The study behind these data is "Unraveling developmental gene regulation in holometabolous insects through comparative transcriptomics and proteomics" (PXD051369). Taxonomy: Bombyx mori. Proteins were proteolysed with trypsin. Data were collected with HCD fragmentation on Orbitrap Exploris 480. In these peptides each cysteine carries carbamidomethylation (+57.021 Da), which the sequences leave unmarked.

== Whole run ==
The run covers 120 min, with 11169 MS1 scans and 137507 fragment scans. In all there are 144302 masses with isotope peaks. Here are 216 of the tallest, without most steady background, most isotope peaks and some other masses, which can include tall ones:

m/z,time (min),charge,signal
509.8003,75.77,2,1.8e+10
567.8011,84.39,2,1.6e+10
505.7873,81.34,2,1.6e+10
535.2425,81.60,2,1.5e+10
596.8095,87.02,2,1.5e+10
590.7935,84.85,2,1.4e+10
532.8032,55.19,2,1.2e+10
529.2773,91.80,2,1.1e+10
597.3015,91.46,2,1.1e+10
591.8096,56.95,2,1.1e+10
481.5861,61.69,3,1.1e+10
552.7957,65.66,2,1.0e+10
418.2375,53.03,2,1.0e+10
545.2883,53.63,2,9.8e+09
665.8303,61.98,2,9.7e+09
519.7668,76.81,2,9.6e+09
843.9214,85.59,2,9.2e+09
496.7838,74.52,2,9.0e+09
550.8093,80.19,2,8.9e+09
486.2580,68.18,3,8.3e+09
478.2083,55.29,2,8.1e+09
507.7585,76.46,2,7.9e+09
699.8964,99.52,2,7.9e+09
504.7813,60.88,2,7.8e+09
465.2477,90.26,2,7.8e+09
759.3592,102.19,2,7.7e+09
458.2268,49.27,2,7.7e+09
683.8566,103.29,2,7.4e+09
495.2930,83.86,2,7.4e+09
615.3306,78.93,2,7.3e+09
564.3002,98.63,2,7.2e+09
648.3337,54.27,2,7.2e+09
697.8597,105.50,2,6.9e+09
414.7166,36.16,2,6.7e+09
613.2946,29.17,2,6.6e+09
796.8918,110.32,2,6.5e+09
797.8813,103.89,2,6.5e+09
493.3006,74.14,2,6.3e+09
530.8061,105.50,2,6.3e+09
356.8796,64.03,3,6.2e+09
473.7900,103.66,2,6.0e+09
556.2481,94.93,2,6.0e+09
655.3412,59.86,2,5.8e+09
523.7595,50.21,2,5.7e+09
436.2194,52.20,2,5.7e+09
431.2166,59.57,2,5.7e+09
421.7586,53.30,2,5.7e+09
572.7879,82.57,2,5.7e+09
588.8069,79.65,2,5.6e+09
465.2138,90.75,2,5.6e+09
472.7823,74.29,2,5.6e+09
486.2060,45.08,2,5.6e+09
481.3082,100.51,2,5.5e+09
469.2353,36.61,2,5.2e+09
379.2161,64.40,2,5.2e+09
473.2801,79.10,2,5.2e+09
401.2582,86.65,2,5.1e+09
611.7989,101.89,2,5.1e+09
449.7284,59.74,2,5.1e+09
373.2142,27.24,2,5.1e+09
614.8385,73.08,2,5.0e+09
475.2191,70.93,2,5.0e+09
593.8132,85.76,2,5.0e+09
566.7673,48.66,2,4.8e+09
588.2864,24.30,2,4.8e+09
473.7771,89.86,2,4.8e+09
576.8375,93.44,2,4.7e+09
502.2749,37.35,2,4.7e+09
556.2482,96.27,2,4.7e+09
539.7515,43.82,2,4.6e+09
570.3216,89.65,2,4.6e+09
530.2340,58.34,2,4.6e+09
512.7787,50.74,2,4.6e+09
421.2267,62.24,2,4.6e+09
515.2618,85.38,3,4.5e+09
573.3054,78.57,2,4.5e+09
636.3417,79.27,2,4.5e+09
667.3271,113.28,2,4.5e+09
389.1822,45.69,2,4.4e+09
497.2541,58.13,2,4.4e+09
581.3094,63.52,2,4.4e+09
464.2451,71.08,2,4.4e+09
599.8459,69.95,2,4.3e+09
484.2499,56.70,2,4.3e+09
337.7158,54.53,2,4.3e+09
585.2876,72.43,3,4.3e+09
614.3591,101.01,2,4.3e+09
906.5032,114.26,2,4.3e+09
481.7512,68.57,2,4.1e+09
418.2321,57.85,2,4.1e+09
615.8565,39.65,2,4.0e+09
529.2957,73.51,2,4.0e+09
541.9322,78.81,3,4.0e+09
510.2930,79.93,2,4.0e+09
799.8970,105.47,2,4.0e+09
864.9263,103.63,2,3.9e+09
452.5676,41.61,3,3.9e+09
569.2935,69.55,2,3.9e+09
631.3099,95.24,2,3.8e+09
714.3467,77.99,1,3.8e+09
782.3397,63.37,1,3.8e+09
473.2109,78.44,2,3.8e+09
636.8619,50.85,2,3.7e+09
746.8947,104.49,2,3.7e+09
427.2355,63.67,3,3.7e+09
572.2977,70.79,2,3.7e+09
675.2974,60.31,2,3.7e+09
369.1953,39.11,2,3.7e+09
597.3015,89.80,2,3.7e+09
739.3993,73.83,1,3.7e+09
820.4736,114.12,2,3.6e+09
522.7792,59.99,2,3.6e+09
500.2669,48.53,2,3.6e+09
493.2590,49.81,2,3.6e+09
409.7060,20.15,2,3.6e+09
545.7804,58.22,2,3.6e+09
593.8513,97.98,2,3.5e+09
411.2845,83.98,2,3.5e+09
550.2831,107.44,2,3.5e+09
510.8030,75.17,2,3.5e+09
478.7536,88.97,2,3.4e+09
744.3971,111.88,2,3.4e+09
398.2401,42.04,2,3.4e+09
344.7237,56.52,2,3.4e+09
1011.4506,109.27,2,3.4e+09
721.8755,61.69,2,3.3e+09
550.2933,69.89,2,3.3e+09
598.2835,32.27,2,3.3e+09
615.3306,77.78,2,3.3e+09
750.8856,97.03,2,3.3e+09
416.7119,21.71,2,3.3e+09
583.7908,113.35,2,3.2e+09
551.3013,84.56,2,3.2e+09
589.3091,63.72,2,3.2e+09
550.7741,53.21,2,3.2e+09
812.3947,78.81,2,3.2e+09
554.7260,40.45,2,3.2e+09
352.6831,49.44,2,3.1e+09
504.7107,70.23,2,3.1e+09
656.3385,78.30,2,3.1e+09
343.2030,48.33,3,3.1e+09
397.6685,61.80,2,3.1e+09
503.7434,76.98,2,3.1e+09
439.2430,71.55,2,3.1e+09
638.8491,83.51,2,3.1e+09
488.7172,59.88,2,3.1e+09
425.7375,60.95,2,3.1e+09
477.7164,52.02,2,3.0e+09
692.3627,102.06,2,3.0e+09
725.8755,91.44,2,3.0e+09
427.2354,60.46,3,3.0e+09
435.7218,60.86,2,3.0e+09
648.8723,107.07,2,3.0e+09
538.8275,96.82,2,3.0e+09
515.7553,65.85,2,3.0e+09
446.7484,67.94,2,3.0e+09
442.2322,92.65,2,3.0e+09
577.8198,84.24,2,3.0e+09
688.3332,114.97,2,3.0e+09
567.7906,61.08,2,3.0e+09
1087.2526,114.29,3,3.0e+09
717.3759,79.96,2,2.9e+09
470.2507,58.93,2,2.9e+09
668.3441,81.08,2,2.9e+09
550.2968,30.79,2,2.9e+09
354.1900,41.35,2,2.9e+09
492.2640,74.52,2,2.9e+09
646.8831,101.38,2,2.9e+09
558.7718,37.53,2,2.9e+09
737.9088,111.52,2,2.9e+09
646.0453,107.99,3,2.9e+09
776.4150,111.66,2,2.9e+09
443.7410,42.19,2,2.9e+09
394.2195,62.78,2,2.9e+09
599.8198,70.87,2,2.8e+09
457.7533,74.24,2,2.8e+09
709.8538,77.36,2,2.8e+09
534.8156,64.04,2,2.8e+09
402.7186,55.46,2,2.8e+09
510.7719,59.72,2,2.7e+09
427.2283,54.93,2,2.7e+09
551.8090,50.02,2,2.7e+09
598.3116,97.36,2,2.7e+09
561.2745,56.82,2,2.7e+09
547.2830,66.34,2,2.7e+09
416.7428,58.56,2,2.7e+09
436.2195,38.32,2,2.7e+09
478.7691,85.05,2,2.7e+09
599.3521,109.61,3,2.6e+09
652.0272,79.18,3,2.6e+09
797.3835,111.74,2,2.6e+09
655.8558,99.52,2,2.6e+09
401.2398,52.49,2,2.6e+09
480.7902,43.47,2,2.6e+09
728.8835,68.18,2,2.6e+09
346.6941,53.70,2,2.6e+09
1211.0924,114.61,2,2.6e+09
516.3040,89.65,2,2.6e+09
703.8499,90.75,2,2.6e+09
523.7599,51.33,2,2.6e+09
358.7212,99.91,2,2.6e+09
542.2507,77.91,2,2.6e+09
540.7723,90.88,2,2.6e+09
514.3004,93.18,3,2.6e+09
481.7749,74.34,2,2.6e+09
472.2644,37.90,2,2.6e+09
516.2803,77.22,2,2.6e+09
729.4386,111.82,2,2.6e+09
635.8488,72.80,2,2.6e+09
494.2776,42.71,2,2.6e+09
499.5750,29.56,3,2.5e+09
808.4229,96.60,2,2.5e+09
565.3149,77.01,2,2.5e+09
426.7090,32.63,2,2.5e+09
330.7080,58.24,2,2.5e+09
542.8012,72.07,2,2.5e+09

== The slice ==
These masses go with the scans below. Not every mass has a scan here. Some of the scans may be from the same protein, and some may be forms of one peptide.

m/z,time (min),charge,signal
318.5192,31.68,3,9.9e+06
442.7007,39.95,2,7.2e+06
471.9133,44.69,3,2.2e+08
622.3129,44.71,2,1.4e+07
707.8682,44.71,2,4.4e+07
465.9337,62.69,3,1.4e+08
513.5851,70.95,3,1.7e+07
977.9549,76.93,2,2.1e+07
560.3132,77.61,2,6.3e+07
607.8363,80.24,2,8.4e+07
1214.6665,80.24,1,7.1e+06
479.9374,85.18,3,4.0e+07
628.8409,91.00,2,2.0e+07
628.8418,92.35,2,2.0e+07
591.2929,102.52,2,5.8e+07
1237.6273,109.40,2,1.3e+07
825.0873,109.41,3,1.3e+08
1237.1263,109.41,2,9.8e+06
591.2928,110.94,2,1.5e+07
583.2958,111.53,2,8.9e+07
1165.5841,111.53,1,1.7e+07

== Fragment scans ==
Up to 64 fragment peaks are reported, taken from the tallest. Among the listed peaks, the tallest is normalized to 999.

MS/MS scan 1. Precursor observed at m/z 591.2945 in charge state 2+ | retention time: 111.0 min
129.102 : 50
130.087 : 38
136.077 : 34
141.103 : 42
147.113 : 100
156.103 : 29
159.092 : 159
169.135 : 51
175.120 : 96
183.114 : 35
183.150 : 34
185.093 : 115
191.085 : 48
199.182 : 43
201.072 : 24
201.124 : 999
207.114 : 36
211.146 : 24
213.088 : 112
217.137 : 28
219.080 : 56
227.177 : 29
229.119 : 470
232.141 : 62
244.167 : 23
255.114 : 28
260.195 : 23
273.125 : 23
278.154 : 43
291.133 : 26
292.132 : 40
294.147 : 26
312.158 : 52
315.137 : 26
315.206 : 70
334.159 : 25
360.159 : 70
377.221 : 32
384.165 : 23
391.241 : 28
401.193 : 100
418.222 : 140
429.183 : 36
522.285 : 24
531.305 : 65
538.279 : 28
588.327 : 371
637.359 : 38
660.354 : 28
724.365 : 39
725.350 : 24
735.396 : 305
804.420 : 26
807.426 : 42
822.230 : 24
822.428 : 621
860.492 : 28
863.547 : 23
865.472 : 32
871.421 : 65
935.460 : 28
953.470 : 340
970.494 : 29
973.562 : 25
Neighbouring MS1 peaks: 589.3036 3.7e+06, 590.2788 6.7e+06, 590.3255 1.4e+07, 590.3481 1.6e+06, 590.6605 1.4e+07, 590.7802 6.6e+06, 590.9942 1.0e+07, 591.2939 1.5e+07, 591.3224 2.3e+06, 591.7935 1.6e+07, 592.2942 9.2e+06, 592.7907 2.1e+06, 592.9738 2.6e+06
Peptide call: DLM(+15.99)AFGIWGR (prob. 0.99)
Fragment assignments:
- 159.09: imm(W)
- 175.12: y1
- 191.09: int. M(+15.99)A-CO
- 201.12: a2
- 219.08: int. M(+15.99)A
- 229.12: b2
- 232.14: y2
- 401.19: y3-NH3
- 418.22: y3
- 429.18: b4-H2O
- 531.31: y4
- 588.33: y5
- 735.40: y6
- 953.47: y8
Likely also present: DPVFWM(+15.99)IMK, charge 2, m/z 591.79; its peaks: y1 147.11, b2 213.09, y2 278.15, b3 312.16, y3 391.24, y4 538.28, y6 871.42, y7 970.49

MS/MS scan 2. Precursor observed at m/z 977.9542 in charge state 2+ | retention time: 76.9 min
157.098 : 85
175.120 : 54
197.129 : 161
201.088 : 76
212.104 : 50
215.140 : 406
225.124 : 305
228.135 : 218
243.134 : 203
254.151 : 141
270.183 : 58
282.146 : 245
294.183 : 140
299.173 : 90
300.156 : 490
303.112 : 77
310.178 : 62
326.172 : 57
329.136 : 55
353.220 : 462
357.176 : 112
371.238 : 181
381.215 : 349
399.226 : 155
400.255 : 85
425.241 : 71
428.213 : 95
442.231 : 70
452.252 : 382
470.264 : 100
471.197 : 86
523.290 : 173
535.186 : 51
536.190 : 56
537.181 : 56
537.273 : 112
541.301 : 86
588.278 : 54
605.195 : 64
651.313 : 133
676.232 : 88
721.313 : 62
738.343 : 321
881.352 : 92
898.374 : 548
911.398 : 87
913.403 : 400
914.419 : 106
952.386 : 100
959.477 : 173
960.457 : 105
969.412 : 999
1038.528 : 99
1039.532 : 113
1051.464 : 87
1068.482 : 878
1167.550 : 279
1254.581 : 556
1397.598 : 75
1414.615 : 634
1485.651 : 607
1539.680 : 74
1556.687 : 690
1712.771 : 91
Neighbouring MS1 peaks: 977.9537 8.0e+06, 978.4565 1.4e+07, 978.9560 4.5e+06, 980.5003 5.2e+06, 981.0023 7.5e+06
Peptide call: EIGVAACSVVACSNNEFK (prob. 0.99)
Fragment assignments:
- 157.10: int. GV
- 215.14: a2
- 225.12: b2-H2O
- 228.14: int. GVA
- 243.13: b2
- 270.18: int. IGV
- 282.15: b3-H2O
- 294.18: y2
- 299.17: int. GVAA
- 300.16: b3
- 303.11: int. AAC
- 381.22: b4-H2O
- 399.23: b4
- 452.25: b5-H2O
- 470.26: b5
- 523.29: b6-H2O
- 537.27: y4
- 541.30: b6
- 651.31: y5
- 721.31: y6-NH3
- 738.34: y6
- 881.35: y7-NH3
- 898.37: y7
- 952.39: y8-NH3
- 969.41: y8
- 1039.53: b11-H2O
- 1051.46: y9-NH3
- 1068.48: y9
- 1167.55: y10
- 1254.58: y11
- 1397.60: y12-NH3
- 1414.62: y12
- 1485.65: y13
- 1556.69: y14
- 1712.77: y16

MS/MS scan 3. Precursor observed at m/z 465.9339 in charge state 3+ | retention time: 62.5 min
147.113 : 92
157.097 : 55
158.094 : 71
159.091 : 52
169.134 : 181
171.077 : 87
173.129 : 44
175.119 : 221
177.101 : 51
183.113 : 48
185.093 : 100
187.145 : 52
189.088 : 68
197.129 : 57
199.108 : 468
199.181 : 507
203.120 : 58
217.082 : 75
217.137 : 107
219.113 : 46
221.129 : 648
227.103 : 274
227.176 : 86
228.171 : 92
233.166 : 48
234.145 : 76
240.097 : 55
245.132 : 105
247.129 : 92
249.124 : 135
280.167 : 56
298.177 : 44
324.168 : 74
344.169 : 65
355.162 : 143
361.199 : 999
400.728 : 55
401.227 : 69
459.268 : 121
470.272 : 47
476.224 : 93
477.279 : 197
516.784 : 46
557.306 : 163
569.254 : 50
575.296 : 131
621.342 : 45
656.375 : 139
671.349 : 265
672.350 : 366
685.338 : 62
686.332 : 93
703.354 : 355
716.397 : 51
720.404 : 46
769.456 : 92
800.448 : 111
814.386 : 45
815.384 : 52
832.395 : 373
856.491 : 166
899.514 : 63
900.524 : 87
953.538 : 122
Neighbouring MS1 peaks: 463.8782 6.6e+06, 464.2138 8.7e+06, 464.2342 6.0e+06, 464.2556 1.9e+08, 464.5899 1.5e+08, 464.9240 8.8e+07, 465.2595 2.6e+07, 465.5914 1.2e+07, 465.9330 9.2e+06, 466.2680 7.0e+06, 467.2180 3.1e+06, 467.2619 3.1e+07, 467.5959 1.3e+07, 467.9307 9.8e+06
Peptide call: LITDPSLVSHVSK (prob. 0.99)
Fragment assignments:
- 147.11: y1
- 199.18: a2
- 227.18: b2
- 234.15: y2
- 470.27: y4
- 477.28: y9 2+
- 557.31: y5
- 656.38: y6
- 769.46: y7
- 856.49: y8
- 953.54: y9

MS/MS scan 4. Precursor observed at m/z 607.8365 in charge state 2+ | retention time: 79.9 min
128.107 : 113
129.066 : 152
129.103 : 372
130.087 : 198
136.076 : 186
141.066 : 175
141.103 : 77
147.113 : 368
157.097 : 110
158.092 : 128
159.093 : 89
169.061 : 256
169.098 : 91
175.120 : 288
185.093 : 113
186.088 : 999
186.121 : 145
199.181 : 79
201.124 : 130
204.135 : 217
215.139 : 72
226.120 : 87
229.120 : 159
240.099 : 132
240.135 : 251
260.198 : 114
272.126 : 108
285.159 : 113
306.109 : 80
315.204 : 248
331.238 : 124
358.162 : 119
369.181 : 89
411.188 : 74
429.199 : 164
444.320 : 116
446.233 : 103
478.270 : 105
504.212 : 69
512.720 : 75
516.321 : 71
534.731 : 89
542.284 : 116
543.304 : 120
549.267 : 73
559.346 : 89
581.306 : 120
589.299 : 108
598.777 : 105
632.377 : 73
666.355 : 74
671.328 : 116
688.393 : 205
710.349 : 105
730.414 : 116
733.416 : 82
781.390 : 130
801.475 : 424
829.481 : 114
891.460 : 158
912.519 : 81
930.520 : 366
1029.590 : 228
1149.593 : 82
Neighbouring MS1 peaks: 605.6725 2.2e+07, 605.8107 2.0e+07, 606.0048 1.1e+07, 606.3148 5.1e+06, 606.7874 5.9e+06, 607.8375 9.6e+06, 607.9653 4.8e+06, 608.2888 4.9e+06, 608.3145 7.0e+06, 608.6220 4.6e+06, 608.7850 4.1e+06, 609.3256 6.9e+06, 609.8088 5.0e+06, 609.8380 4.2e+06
Peptide call: ANVEIEDLAIK (prob. 0.99)
Fragment assignments:
- 129.10: y1-H2O
- 130.09: y1-NH3
- 147.11: y1
- 158.09: a2
- 169.06: b2-NH3
- 186.09: b2
- 260.20: y2
- 285.16: b3
- 331.24: y3
- 358.16: int. IED
- 429.20: int. EDLA
- 444.32: y4
- 559.35: y5
- 688.39: y6
- 801.48: y7
- 912.52: y8-H2O
- 930.52: y8
- 1029.59: y9

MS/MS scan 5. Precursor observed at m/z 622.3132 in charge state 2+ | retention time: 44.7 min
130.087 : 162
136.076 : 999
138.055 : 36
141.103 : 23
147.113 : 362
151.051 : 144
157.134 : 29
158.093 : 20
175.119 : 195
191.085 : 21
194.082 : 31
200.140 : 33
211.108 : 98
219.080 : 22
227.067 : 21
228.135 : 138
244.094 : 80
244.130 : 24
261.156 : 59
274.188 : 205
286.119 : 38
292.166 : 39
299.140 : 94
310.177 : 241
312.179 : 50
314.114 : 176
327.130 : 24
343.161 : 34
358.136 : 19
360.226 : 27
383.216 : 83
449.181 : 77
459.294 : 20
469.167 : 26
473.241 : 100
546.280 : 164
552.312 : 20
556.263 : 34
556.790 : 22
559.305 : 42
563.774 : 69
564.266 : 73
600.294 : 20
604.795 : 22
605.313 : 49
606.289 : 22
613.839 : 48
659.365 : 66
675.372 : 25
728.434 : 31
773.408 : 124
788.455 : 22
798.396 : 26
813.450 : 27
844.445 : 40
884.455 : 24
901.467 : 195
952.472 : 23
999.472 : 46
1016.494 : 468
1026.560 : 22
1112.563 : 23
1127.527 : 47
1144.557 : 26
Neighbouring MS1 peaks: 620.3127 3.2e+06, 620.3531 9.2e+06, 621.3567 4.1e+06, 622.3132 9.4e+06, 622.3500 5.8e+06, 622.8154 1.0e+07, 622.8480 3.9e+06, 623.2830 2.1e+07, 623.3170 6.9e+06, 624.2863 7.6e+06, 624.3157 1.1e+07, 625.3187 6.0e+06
Peptide call: VQDGANIYAHR (prob. 0.99)
Fragment assignments:
- 136.08: imm(Y)
- 158.09: y1-NH3
- 175.12: y1
- 200.14: a2
- 211.11: b2-NH3
- 228.14: b2
- 244.09: int. QD
- 312.18: y2
- 343.16: b3
- 358.14: int. DGAN
- 383.22: y3
- 546.28: y4
- 563.77: y10-H2O 2+
- 564.27: y10-NH3 2+
- 659.37: y5
- 773.41: y6
- 844.45: y7
- 901.47: y8
- 999.47: y9-NH3
- 1016.49: y9
- 1127.53: y10-NH3
- 1144.56: y10

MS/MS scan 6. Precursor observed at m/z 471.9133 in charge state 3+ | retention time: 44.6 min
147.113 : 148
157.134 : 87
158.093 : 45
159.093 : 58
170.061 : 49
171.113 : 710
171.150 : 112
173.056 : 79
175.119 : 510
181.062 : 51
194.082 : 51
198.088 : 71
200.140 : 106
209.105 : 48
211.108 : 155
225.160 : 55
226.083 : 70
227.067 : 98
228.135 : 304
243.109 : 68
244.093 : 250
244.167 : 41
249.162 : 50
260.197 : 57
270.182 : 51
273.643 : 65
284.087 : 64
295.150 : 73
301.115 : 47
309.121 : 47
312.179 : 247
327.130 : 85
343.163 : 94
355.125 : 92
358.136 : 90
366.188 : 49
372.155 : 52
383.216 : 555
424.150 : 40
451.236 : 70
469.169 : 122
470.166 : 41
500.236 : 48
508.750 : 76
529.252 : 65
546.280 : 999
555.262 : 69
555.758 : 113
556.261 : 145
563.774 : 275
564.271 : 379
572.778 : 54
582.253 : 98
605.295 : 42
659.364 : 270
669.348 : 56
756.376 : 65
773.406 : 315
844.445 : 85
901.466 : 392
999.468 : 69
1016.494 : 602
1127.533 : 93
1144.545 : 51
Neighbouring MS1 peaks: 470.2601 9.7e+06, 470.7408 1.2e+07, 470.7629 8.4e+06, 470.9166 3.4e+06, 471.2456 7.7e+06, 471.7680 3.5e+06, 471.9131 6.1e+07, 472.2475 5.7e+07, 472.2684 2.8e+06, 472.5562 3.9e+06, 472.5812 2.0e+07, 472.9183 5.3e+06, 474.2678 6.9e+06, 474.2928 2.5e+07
Compared with scan 5, the neutral mass is about 170.11 Da heavier. The two peak together, so the shorter may have broken off the longer in the ion source. The peaks in common include scan 5's y3, y4, y5, y6, y7, y8, y9 and y10.
Peptide call: AVVQDGANIYAHR (prob. 0.99)
Fragment assignments:
- 158.09: y1-NH3
- 171.11: b2
- 173.06: int. DG
- 175.12: y1
- 200.14: int. VQ-CO
- 209.11: int. AH
- 228.14: int. VQ
- 243.11: int. GAN
- 244.09: int. QD
- 270.18: b3
- 273.64: y4 2+
- 295.15: y2-NH3
- 301.12: int. QDG
- 312.18: y2
- 343.16: int. VQD
- 358.14: int. DGAN
- 366.19: y3-NH3
- 372.16: int. QDGA
- 383.22: y3
- 451.24: y8 2+
- 500.24: y9-NH3 2+
- 508.75: y9 2+
- 529.25: y4-NH3
- 546.28: y4
- 563.77: y10-H2O 2+
- 564.27: y10-NH3 2+
- 572.78: y10 2+
- 659.36: y5
- 756.38: y6-NH3
- 773.41: y6
- 844.45: y7
- 901.47: y8
- 999.47: y9-NH3
- 1016.49: y9
- 1127.53: y10-NH3
- 1144.55: y10

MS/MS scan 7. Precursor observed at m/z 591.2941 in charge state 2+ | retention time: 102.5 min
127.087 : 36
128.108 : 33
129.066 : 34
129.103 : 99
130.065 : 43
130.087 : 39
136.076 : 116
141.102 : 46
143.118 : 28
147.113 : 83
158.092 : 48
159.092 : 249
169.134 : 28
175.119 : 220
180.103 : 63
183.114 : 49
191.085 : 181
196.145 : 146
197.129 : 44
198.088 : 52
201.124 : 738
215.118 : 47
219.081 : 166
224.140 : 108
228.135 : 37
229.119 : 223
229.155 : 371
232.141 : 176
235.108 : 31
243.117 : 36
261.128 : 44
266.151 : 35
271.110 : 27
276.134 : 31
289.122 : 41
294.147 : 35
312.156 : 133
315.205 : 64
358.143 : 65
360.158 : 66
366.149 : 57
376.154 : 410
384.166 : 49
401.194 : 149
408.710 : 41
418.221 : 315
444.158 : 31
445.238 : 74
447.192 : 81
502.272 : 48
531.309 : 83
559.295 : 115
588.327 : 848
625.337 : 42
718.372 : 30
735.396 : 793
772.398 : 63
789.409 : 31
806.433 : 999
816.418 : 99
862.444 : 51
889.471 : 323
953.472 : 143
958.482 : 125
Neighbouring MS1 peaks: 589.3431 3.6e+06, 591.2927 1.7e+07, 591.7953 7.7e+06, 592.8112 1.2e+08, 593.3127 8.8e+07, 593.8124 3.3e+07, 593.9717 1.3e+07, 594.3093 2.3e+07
Same precursor as scan 1, but 9 min earlier. Shared peaks include that scan's b2, y1, y2, y3, y4, y5, y6 and y8.
Peptide call: DLM(+15.99)AFGIWGR (prob. 0.99)
Fragment assignments:
- 158.09: y1-NH3
- 159.09: imm(W)
- 175.12: y1
- 191.09: int. M(+15.99)A-CO
- 201.12: a2
- 219.08: int. M(+15.99)A
- 229.12: b2
- 232.14: y2
- 261.13: int. LM(+15.99)
- 276.13: int. AFG
- 312.16: b3-CH4SO
- 358.14: b3-H2O
- 366.15: int. M(+15.99)AF
- 376.15: b3
- 401.19: y3-NH3
- 418.22: y3
- 447.19: b4
- 531.31: y4
- 559.30: p-CH4SO 2+
- 588.33: y5
- 718.37: y6-NH3
- 735.40: y6
- 789.41: y7-NH3
- 806.43: y7
- 889.47: y8-CH4SO
- 953.47: y8

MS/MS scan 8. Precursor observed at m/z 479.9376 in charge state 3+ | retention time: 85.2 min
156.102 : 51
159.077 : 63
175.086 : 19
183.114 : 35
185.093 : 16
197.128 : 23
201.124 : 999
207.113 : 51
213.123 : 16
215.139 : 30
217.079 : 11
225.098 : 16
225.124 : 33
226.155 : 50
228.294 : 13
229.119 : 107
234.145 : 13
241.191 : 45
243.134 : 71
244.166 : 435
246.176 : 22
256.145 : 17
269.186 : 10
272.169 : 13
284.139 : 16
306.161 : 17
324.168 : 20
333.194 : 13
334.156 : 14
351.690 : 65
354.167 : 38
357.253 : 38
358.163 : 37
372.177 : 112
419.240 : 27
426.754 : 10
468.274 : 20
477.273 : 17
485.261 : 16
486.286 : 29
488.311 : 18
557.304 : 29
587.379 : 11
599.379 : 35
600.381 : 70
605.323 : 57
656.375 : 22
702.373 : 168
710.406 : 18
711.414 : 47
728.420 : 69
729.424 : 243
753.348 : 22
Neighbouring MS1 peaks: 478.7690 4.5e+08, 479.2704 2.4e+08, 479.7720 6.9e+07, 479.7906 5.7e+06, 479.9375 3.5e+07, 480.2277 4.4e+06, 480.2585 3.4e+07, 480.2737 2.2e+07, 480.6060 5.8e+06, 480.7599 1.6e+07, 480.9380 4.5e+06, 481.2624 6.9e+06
Peptide call: (+42.01)-LITDPSLVSHVSK (prob. 0.40) or anything else (prob. 0.60)
Fragment assignments:
- 156.10: b1
- 234.15: y2
- 241.19: a2
- 269.19: b2
- 468.27: y9-H2O 2+
- 477.27: y9 2+
- 485.26: b4
- 557.30: y5
- 656.38: y6

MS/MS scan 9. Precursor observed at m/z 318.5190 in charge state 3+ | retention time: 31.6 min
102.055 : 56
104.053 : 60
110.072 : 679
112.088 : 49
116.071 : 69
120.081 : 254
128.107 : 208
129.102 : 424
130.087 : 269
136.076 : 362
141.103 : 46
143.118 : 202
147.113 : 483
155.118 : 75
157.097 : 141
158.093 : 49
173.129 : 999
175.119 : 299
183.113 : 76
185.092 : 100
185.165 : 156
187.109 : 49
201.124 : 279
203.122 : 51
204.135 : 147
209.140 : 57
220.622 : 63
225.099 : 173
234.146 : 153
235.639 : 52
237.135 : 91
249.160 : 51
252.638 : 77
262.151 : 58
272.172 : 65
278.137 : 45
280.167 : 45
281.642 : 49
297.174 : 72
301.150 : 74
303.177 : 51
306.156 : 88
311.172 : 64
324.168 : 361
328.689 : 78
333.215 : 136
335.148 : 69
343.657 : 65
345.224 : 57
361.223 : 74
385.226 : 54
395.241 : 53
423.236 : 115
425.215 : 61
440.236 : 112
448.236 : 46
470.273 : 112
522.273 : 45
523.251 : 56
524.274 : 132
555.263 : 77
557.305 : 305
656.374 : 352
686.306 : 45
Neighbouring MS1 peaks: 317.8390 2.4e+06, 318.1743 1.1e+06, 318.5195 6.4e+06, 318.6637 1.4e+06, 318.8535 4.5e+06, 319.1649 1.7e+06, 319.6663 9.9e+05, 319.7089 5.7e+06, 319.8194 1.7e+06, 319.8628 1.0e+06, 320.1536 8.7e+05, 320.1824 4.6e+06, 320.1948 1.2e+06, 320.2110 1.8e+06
Compared with scan 3, the neutral mass is about 442.24 Da lighter. Shared peaks include that scan's y1, y2, y4, y5 and y6.
Peptide call: PSLVSHVSK (prob. 0.99)
Fragment assignments:
- 110.07: imm(H)
- 129.10: y1-H2O
- 130.09: y1-NH3
- 147.11: y1
- 157.10: a2
- 185.09: b2
- 234.15: y2
- 235.64: y4 2+
- 280.17: b3-H2O
- 306.16: int. VSH-H2O
- 311.17: b6 2+
- 324.17: int. VSH
- 328.69: y6 2+
- 333.22: y3
- 423.24: int. VSHV
- 470.27: y4
- 557.31: y5
- 656.37: y6

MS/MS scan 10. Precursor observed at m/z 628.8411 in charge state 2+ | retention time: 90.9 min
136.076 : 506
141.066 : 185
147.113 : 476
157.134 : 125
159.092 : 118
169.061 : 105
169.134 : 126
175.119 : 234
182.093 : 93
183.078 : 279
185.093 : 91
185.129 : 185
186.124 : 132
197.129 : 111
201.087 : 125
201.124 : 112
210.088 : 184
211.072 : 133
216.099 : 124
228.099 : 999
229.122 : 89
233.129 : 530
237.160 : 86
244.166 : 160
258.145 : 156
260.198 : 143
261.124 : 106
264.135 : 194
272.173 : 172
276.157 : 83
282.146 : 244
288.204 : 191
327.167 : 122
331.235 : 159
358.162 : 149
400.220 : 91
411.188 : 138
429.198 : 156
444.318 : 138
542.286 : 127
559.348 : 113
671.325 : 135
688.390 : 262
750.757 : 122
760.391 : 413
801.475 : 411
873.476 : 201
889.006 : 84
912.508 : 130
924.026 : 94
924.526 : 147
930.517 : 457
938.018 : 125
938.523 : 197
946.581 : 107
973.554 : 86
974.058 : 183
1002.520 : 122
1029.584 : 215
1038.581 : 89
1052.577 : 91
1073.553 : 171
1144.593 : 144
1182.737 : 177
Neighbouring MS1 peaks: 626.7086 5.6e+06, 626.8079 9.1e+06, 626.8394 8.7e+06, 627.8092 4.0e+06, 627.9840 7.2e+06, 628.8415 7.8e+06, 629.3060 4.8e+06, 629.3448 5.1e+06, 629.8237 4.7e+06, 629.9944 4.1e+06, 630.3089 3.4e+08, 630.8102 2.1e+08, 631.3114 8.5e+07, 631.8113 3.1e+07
Relative to scan 4, the neutral mass is about 42.01 Da heavier. The peaks in common include that scan's y2, y3, y4, y5, y6, y7, y8 and y9. Moved by the same mass: scan 4's b2 to 228.10, b3 to 327.17.
Peptide call: (+42.01)-ANVEIEDLAIK (prob. 0.70) or anything else (prob. 0.30)
Fragment assignments:
- 147.11: y1
- 210.09: b2-H2O
- 211.07: b2-NH3
- 228.10: b2
- 260.20: y2
- 327.17: b3
- 331.24: y3
- 358.16: int. IED
- 429.20: int. EDLA
- 444.32: y4
- 559.35: y5
- 688.39: y6
- 801.48: y7
- 912.51: y8-H2O
- 930.52: y8
- 1029.58: y9

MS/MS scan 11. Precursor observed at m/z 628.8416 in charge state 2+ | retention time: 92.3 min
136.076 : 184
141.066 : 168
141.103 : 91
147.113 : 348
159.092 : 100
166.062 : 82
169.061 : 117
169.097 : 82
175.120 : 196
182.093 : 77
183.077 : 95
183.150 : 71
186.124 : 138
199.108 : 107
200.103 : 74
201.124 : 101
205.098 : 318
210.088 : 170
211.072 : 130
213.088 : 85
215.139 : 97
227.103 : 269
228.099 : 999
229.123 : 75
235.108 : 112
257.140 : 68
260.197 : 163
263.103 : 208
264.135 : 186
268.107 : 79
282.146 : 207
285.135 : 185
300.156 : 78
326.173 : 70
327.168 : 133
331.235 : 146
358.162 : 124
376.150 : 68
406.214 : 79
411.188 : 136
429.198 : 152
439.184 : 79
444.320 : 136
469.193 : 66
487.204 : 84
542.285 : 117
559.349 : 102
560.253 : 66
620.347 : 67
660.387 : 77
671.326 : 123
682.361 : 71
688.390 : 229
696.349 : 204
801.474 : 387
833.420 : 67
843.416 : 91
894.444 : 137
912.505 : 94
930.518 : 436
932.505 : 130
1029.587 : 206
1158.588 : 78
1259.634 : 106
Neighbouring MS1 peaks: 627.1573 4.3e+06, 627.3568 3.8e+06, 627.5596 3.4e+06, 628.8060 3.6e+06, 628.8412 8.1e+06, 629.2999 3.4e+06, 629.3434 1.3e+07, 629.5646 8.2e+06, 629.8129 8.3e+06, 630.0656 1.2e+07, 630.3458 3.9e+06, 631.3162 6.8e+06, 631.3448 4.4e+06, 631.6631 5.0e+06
Against scan 4, the neutral mass is about 42.01 Da heavier. Recurring here: scan 4's y2, y3, y4, y5, y6, y7, y8 and y9. Moved by the same mass: scan 4's b2 to 228.10, b3 to 327.17.
Peptide call: (+42.01)-ANVEIEDLAIK (prob. 0.70) or anything else (prob. 0.30)
Fragment assignments:
- 147.11: y1
- 200.10: a2
- 210.09: b2-H2O
- 211.07: b2-NH3
- 228.10: b2
- 260.20: y2
- 300.16: int. DLA
- 327.17: b3
- 331.24: y3
- 358.16: int. IED
- 429.20: int. EDLA
- 439.18: b4-NH3
- 444.32: y4
- 487.20: int. EIED
- 559.35: y5
- 688.39: y6
- 801.47: y7
- 912.51: y8-H2O
- 930.52: y8
- 1029.59: y9

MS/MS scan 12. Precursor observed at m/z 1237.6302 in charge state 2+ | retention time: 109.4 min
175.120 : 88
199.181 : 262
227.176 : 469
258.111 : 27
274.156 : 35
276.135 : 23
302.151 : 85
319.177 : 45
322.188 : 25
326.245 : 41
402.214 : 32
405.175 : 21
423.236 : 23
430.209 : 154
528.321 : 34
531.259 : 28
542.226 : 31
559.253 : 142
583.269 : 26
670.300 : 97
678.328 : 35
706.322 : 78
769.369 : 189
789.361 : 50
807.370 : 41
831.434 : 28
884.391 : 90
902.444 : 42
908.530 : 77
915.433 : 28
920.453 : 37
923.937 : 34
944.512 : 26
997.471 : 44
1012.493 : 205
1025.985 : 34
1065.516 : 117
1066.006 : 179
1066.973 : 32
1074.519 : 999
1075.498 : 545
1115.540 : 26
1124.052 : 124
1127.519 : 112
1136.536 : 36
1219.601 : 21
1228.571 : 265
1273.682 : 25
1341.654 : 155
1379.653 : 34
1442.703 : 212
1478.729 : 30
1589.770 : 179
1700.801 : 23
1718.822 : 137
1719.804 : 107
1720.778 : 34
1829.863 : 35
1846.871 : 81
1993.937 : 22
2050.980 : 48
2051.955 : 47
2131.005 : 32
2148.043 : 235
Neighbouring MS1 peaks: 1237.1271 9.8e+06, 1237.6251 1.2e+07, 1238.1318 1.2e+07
Peptide call: LLVPGFQEFTLTDKDVSCTFR at M+1 (prob. 0.99)
Fragment assignments:
- 175.12: y1
- 199.18: a2
- 227.18: b2
- 258.11: int. QE
- 276.14: int. FQ
- 302.15: int. PGF
- 322.19: y2
- 326.25: b3
- 405.18: int. FQE
- 423.24: y3
- 430.21: int. PGFQ
- 559.25: int. PGFQE
- 583.27: y4
- 670.30: y5
- 706.32: int. PGFQEF
- 769.37: y6
- 884.39: y7
- 915.43: y15-NH3 2+
- 923.94: y15 2+
- 997.47: y16 2+
- 1012.49: y8
- 1025.99: y17 2+
- 1065.52: y18-H2O 2+
- 1066.01: y18-NH3 2+
- 1074.52: y18 2+
- 1115.54: y19-NH3 2+
- 1124.05: y19 2+
- 1127.52: y9
- 1228.57: y10
- 1341.65: y11
- 1442.70: y12
- 1589.77: y13
- 1700.80: y14-H2O
- 1718.82: y14
- 1846.87: y15
- 1993.94: y16
- 2131.01: y18-NH3

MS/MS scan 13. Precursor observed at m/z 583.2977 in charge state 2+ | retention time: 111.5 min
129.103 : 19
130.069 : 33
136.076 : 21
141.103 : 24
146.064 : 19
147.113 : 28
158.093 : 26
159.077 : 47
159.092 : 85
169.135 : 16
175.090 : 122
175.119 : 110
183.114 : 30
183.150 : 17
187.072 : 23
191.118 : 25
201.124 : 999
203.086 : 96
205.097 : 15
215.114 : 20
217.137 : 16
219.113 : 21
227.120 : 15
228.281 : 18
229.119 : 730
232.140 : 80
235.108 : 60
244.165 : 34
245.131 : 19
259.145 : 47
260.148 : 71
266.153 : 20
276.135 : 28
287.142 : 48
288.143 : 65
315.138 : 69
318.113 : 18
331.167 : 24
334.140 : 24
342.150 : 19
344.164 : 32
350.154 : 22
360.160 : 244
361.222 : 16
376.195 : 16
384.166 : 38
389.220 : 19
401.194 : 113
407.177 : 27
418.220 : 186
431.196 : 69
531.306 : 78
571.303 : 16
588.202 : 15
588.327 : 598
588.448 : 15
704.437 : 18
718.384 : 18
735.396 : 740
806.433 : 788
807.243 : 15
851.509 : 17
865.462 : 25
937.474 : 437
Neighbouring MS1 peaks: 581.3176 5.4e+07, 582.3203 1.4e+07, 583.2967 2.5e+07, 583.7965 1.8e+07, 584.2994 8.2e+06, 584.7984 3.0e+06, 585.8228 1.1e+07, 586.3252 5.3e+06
Relative to scan 7, the neutral mass is about 15.99 Da lighter. The peaks in common include scan 7's b2, y1, y2, y3, y4, y5, y6 and y7. Moved by the same mass: scan 7's b3 to 360.16, b4 to 431.20, y8 to 937.47.
Peptide call: DLMAFGIWGR (prob. 0.99)
Fragment assignments:
- 158.09: y1-NH3
- 159.09: imm(W)
- 175.09: int. MA-CO
- 175.12: y1
- 191.12: int. AF-CO
- 201.12: a2
- 203.09: int. MA
- 205.10: int. FG
- 215.11: y2-NH3
- 217.14: int. LM-CO
- 219.11: int. AF
- 229.12: b2
- 232.14: y2
- 245.13: int. LM
- 276.14: int. AFG
- 342.15: b3-H2O
- 350.15: int. MAF
- 360.16: b3
- 389.22: int. AFGI
- 401.19: y3-NH3
- 407.18: int. MAFG
- 418.22: y3
- 431.20: b4
- 531.31: y4
- 571.30: y5-NH3
- 588.33: y5
- 735.40: y6
- 806.43: y7
- 937.47: y8

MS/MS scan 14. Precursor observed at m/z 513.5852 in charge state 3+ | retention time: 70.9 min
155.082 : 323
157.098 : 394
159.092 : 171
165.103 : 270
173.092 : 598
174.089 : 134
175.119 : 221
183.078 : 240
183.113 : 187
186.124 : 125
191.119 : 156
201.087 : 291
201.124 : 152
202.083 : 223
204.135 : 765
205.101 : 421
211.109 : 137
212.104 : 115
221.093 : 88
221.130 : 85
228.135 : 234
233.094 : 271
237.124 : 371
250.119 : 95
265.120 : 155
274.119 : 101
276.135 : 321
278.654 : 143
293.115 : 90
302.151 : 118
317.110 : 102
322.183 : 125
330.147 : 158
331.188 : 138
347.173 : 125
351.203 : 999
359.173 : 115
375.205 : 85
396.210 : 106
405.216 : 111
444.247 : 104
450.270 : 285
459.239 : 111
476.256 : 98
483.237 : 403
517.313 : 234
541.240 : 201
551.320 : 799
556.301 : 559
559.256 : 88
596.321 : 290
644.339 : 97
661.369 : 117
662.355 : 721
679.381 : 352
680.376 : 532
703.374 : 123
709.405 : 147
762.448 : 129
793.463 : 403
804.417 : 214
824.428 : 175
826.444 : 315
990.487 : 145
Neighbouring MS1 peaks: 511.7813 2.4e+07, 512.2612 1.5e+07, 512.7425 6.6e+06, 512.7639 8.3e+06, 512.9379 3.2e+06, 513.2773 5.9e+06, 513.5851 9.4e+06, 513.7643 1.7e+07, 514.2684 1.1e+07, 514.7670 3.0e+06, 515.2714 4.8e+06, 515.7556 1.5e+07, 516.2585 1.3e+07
Peptide call: LNYGTGETFPHFR (prob. 0.90)
Fragment assignments:
- 175.12: y1
- 211.11: b2-NH3
- 228.14: b2
- 278.65: y4 2+
- 556.30: y4
- 703.37: y5
- 804.42: y6
- 990.49: y8

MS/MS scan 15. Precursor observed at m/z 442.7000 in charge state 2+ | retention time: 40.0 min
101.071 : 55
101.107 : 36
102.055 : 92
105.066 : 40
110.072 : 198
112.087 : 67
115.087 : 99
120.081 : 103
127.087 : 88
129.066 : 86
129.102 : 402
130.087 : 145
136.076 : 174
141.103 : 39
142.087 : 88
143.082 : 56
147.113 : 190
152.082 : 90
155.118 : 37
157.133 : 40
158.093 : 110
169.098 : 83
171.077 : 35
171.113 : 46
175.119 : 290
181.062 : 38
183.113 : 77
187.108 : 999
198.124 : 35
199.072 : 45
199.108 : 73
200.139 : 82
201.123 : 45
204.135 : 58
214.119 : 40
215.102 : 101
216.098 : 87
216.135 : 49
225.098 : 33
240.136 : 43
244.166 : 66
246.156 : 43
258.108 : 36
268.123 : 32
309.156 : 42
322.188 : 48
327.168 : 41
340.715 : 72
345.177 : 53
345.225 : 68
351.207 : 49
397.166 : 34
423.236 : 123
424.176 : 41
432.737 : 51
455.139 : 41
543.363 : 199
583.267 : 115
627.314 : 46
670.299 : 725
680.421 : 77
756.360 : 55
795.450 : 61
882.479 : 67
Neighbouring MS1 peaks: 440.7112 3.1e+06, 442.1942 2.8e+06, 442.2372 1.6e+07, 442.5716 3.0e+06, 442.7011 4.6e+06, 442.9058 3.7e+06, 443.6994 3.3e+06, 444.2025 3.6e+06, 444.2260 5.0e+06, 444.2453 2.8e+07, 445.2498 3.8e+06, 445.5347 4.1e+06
Peptide call: DVSCTFR (prob. 0.90)
Fragment assignments:
- 112.09: imm(R-NH3)
- 120.08: imm(F)
- 158.09: y1-NH3
- 175.12: y1
- 187.11: a2
- 215.10: b2
- 322.19: y2
- 423.24: y3
- 583.27: y4
- 670.30: y5

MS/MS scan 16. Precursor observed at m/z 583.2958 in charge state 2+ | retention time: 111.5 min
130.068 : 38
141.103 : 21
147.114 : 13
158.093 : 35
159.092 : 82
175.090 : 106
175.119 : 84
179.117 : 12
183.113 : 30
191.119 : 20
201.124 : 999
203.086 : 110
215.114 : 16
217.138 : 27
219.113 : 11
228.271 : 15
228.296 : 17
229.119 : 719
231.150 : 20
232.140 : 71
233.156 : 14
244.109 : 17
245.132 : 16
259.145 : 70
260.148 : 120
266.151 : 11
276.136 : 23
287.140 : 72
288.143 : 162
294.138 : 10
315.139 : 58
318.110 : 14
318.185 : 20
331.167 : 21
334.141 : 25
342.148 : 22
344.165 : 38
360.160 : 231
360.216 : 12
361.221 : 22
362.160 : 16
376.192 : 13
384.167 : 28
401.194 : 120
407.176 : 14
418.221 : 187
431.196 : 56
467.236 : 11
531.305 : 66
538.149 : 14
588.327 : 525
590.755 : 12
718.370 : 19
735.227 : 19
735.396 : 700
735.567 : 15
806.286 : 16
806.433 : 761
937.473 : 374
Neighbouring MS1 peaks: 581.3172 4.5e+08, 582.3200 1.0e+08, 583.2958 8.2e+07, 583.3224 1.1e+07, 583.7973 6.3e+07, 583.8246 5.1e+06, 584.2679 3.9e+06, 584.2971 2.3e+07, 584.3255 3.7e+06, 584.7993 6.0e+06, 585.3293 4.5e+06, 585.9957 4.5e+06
Same precursor as scan 13 and at about the same time. The peaks in common include scan 13's y1, y2, y3, y4, y5, y6, y7 and y8.
Peptide call: DLMAFGIWGR (prob. 0.99)
Fragment assignments:
- 158.09: y1-NH3
- 159.09: imm(W)
- 175.09: int. MA-CO
- 175.12: y1
- 191.12: int. AF-CO
- 201.12: a2
- 203.09: int. MA
- 215.11: y2-NH3
- 217.14: int. LM-CO
- 219.11: int. AF
- 229.12: b2
- 232.14: y2
- 244.11: int. WG
- 245.13: int. LM
- 276.14: int. AFG
- 318.19: int. FGI
- 342.15: b3-H2O
- 360.16: b3
- 401.19: y3-NH3
- 407.18: int. MAFG
- 418.22: y3
- 431.20: b4
- 531.31: y4
- 588.33: y5
- 718.37: y6-NH3
- 735.40: y6
- 806.43: y7
- 937.47: y8

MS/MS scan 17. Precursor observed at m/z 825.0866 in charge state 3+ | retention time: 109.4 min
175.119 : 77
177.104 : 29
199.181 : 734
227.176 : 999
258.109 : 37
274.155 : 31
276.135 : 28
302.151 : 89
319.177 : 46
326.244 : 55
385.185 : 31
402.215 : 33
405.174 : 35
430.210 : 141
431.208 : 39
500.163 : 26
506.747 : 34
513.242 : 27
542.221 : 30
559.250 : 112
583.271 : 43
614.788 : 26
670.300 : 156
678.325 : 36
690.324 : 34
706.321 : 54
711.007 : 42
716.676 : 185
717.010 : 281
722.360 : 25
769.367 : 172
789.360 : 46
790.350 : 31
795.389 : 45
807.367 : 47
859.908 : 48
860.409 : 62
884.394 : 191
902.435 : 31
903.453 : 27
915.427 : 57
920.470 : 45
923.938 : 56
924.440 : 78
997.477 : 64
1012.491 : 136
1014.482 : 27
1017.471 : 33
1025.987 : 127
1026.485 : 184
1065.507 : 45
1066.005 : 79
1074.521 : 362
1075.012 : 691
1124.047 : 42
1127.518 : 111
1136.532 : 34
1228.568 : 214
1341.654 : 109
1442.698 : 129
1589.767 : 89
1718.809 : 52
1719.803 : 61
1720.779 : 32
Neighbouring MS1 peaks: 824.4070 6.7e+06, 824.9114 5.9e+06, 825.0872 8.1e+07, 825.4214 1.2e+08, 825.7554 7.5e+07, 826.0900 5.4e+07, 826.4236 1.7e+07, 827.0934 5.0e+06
Relative to scan 15, this peptide measures about 1588.85 Da heavier. Shared peaks include that scan's y1, y4 and y5.
Peptide call: LLVPGFQEFTLTDKDVSCTFR (prob. 0.99)
Fragment assignments:
- 175.12: y1
- 199.18: a2
- 227.18: b2
- 258.11: int. QE
- 276.14: int. FQ
- 302.15: int. PGF
- 326.24: b3
- 385.19: y6 2+
- 430.21: int. PGFQ
- 506.75: y8 2+
- 559.25: int. PGFQE
- 583.27: y4
- 614.79: y10 2+
- 670.30: y5
- 706.32: int. PGFQEF
- 716.68: y18 3+
- 717.01: y18 3+ 13C
- 769.37: y6
- 795.39: y13 2+
- 859.91: y14 2+
- 860.41: y14 2+ 13C
- 884.39: y7
- 915.43: y15-NH3 2+
- 923.94: y15 2+
- 924.44: y15 2+ 13C
- 997.48: y16 2+
- 1012.49: y8
- 1017.47: y17-NH3 2+
- 1025.99: y17 2+
- 1026.49: y17 2+ 13C
- 1065.51: y18-H2O 2+
- 1066.01: y18-NH3 2+
- 1074.52: y18 2+
- 1124.05: y19 2+
- 1127.52: y9
- 1228.57: y10
- 1341.65: y11
- 1442.70: y12
- 1589.77: y13
- 1718.81: y14
- 1719.80: y14 13C

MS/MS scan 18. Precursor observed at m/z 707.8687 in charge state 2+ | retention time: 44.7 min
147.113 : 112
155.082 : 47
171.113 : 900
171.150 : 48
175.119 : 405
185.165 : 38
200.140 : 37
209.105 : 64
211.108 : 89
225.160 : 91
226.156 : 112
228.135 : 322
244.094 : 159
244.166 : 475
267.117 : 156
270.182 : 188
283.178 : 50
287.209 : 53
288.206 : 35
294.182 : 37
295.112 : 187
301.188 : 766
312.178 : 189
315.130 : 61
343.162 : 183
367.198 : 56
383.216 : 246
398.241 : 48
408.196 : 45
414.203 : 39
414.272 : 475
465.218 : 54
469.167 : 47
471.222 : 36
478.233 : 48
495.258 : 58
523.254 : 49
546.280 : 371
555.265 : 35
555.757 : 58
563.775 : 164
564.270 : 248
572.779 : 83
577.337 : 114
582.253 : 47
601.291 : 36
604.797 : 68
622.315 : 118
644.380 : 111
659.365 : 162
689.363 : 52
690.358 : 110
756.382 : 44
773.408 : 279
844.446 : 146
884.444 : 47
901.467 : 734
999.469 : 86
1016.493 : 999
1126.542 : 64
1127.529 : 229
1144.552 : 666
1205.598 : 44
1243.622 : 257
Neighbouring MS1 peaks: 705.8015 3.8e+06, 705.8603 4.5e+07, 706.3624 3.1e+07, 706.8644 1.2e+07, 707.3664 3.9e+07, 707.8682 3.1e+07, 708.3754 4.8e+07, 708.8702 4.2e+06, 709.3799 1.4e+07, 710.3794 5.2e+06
Peptide call: AVVQDGANIYAHR at M+1 (prob. 0.99)
Fragment assignments:
- 171.11: b2
- 175.12: y1
- 200.14: int. VQ-CO
- 209.11: int. AH
- 228.14: int. VQ
- 244.09: int. QD
- 270.18: b3
- 312.18: y2
- 343.16: int. VQD
- 383.22: y3
- 398.24: b4
- 495.26: b5-H2O
- 546.28: y4
- 563.78: y10-H2O 2+
- 564.27: y10-NH3 2+
- 572.78: y10 2+
- 622.32: y11 2+
- 659.37: y5
- 756.38: y6-NH3
- 773.41: y6
- 844.45: y7
- 884.44: y8-NH3
- 901.47: y8
- 999.47: y9-NH3
- 1016.49: y9
- 1126.54: y10-H2O
- 1127.53: y10-NH3
- 1144.55: y10
- 1243.62: y11

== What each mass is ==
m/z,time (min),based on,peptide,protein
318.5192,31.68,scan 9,PSLVSHVSK,CN hydrolase domain-containing protein (A0A8R2APL8)
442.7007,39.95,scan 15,DVSCTFR,CN hydrolase domain-containing protein (A0A8R2APL8)
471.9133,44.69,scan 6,AVVQDGANIYAHR,CN hydrolase domain-containing protein (A0A8R2APL8)
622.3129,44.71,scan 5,VQDGANIYAHR,CN hydrolase domain-containing protein (A0A8R2APL8)
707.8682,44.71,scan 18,AVVQDGANIYAHR at M+1,CN hydrolase domain-containing protein (A0A8R2APL8)
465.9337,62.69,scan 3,LITDPSLVSHVSK,CN hydrolase domain-containing protein (A0A8R2APL8)
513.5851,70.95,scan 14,LNYGTGETFPHFR,CN hydrolase domain-containing protein (A0A8R2APL8)
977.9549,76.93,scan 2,EIGVAACSVVACSNNEFK,CN hydrolase domain-containing protein (A0A8R2APL8)
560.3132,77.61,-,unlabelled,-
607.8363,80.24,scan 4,ANVEIEDLAIK,CN hydrolase domain-containing protein (A0A8R2APL8)
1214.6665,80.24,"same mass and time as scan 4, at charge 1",ANVEIEDLAIK,CN hydrolase domain-containing protein (A0A8R2APL8)
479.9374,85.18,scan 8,(+42.01)-LITDPSLVSHVSK (only a guess),"CN hydrolase domain-containing protein (A0A8R2APL8), if the peptide is right"
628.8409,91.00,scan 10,(+42.01)-ANVEIEDLAIK (uncertain),"CN hydrolase domain-containing protein (A0A8R2APL8), if the peptide is right"
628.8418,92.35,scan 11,(+42.01)-ANVEIEDLAIK (uncertain),"CN hydrolase domain-containing protein (A0A8R2APL8), if the peptide is right"
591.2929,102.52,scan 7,DLM(+15.99)AFGIWGR,CN hydrolase domain-containing protein (A0A8R2APL8)
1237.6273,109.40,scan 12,LLVPGFQEFTLTDKDVSCTFR at M+1,CN hydrolase domain-containing protein (A0A8R2APL8)
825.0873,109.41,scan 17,LLVPGFQEFTLTDKDVSCTFR,CN hydrolase domain-containing protein (A0A8R2APL8)
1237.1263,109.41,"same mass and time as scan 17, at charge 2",LLVPGFQEFTLTDKDVSCTFR,CN hydrolase domain-containing protein (A0A8R2APL8)
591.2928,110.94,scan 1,DLM(+15.99)AFGIWGR,CN hydrolase domain-containing protein (A0A8R2APL8)
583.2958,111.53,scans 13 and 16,DLMAFGIWGR,CN hydrolase domain-containing protein (A0A8R2APL8)
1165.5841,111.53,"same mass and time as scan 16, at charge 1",DLMAFGIWGR,CN hydrolase domain-containing protein (A0A8R2APL8)

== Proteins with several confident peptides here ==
- Scans 1, 2, 3, 4, 5, 6, 7, 9, 12, 13, 14, 15, 16, 17 and 18: 10 peptides of CN hydrolase domain-containing protein (A0A8R2APL8). These scans cover residues 314-347, 350-393, 404-414 and 480-489 of its 542 residues. Scans 8, 10 and 11 may belong here too.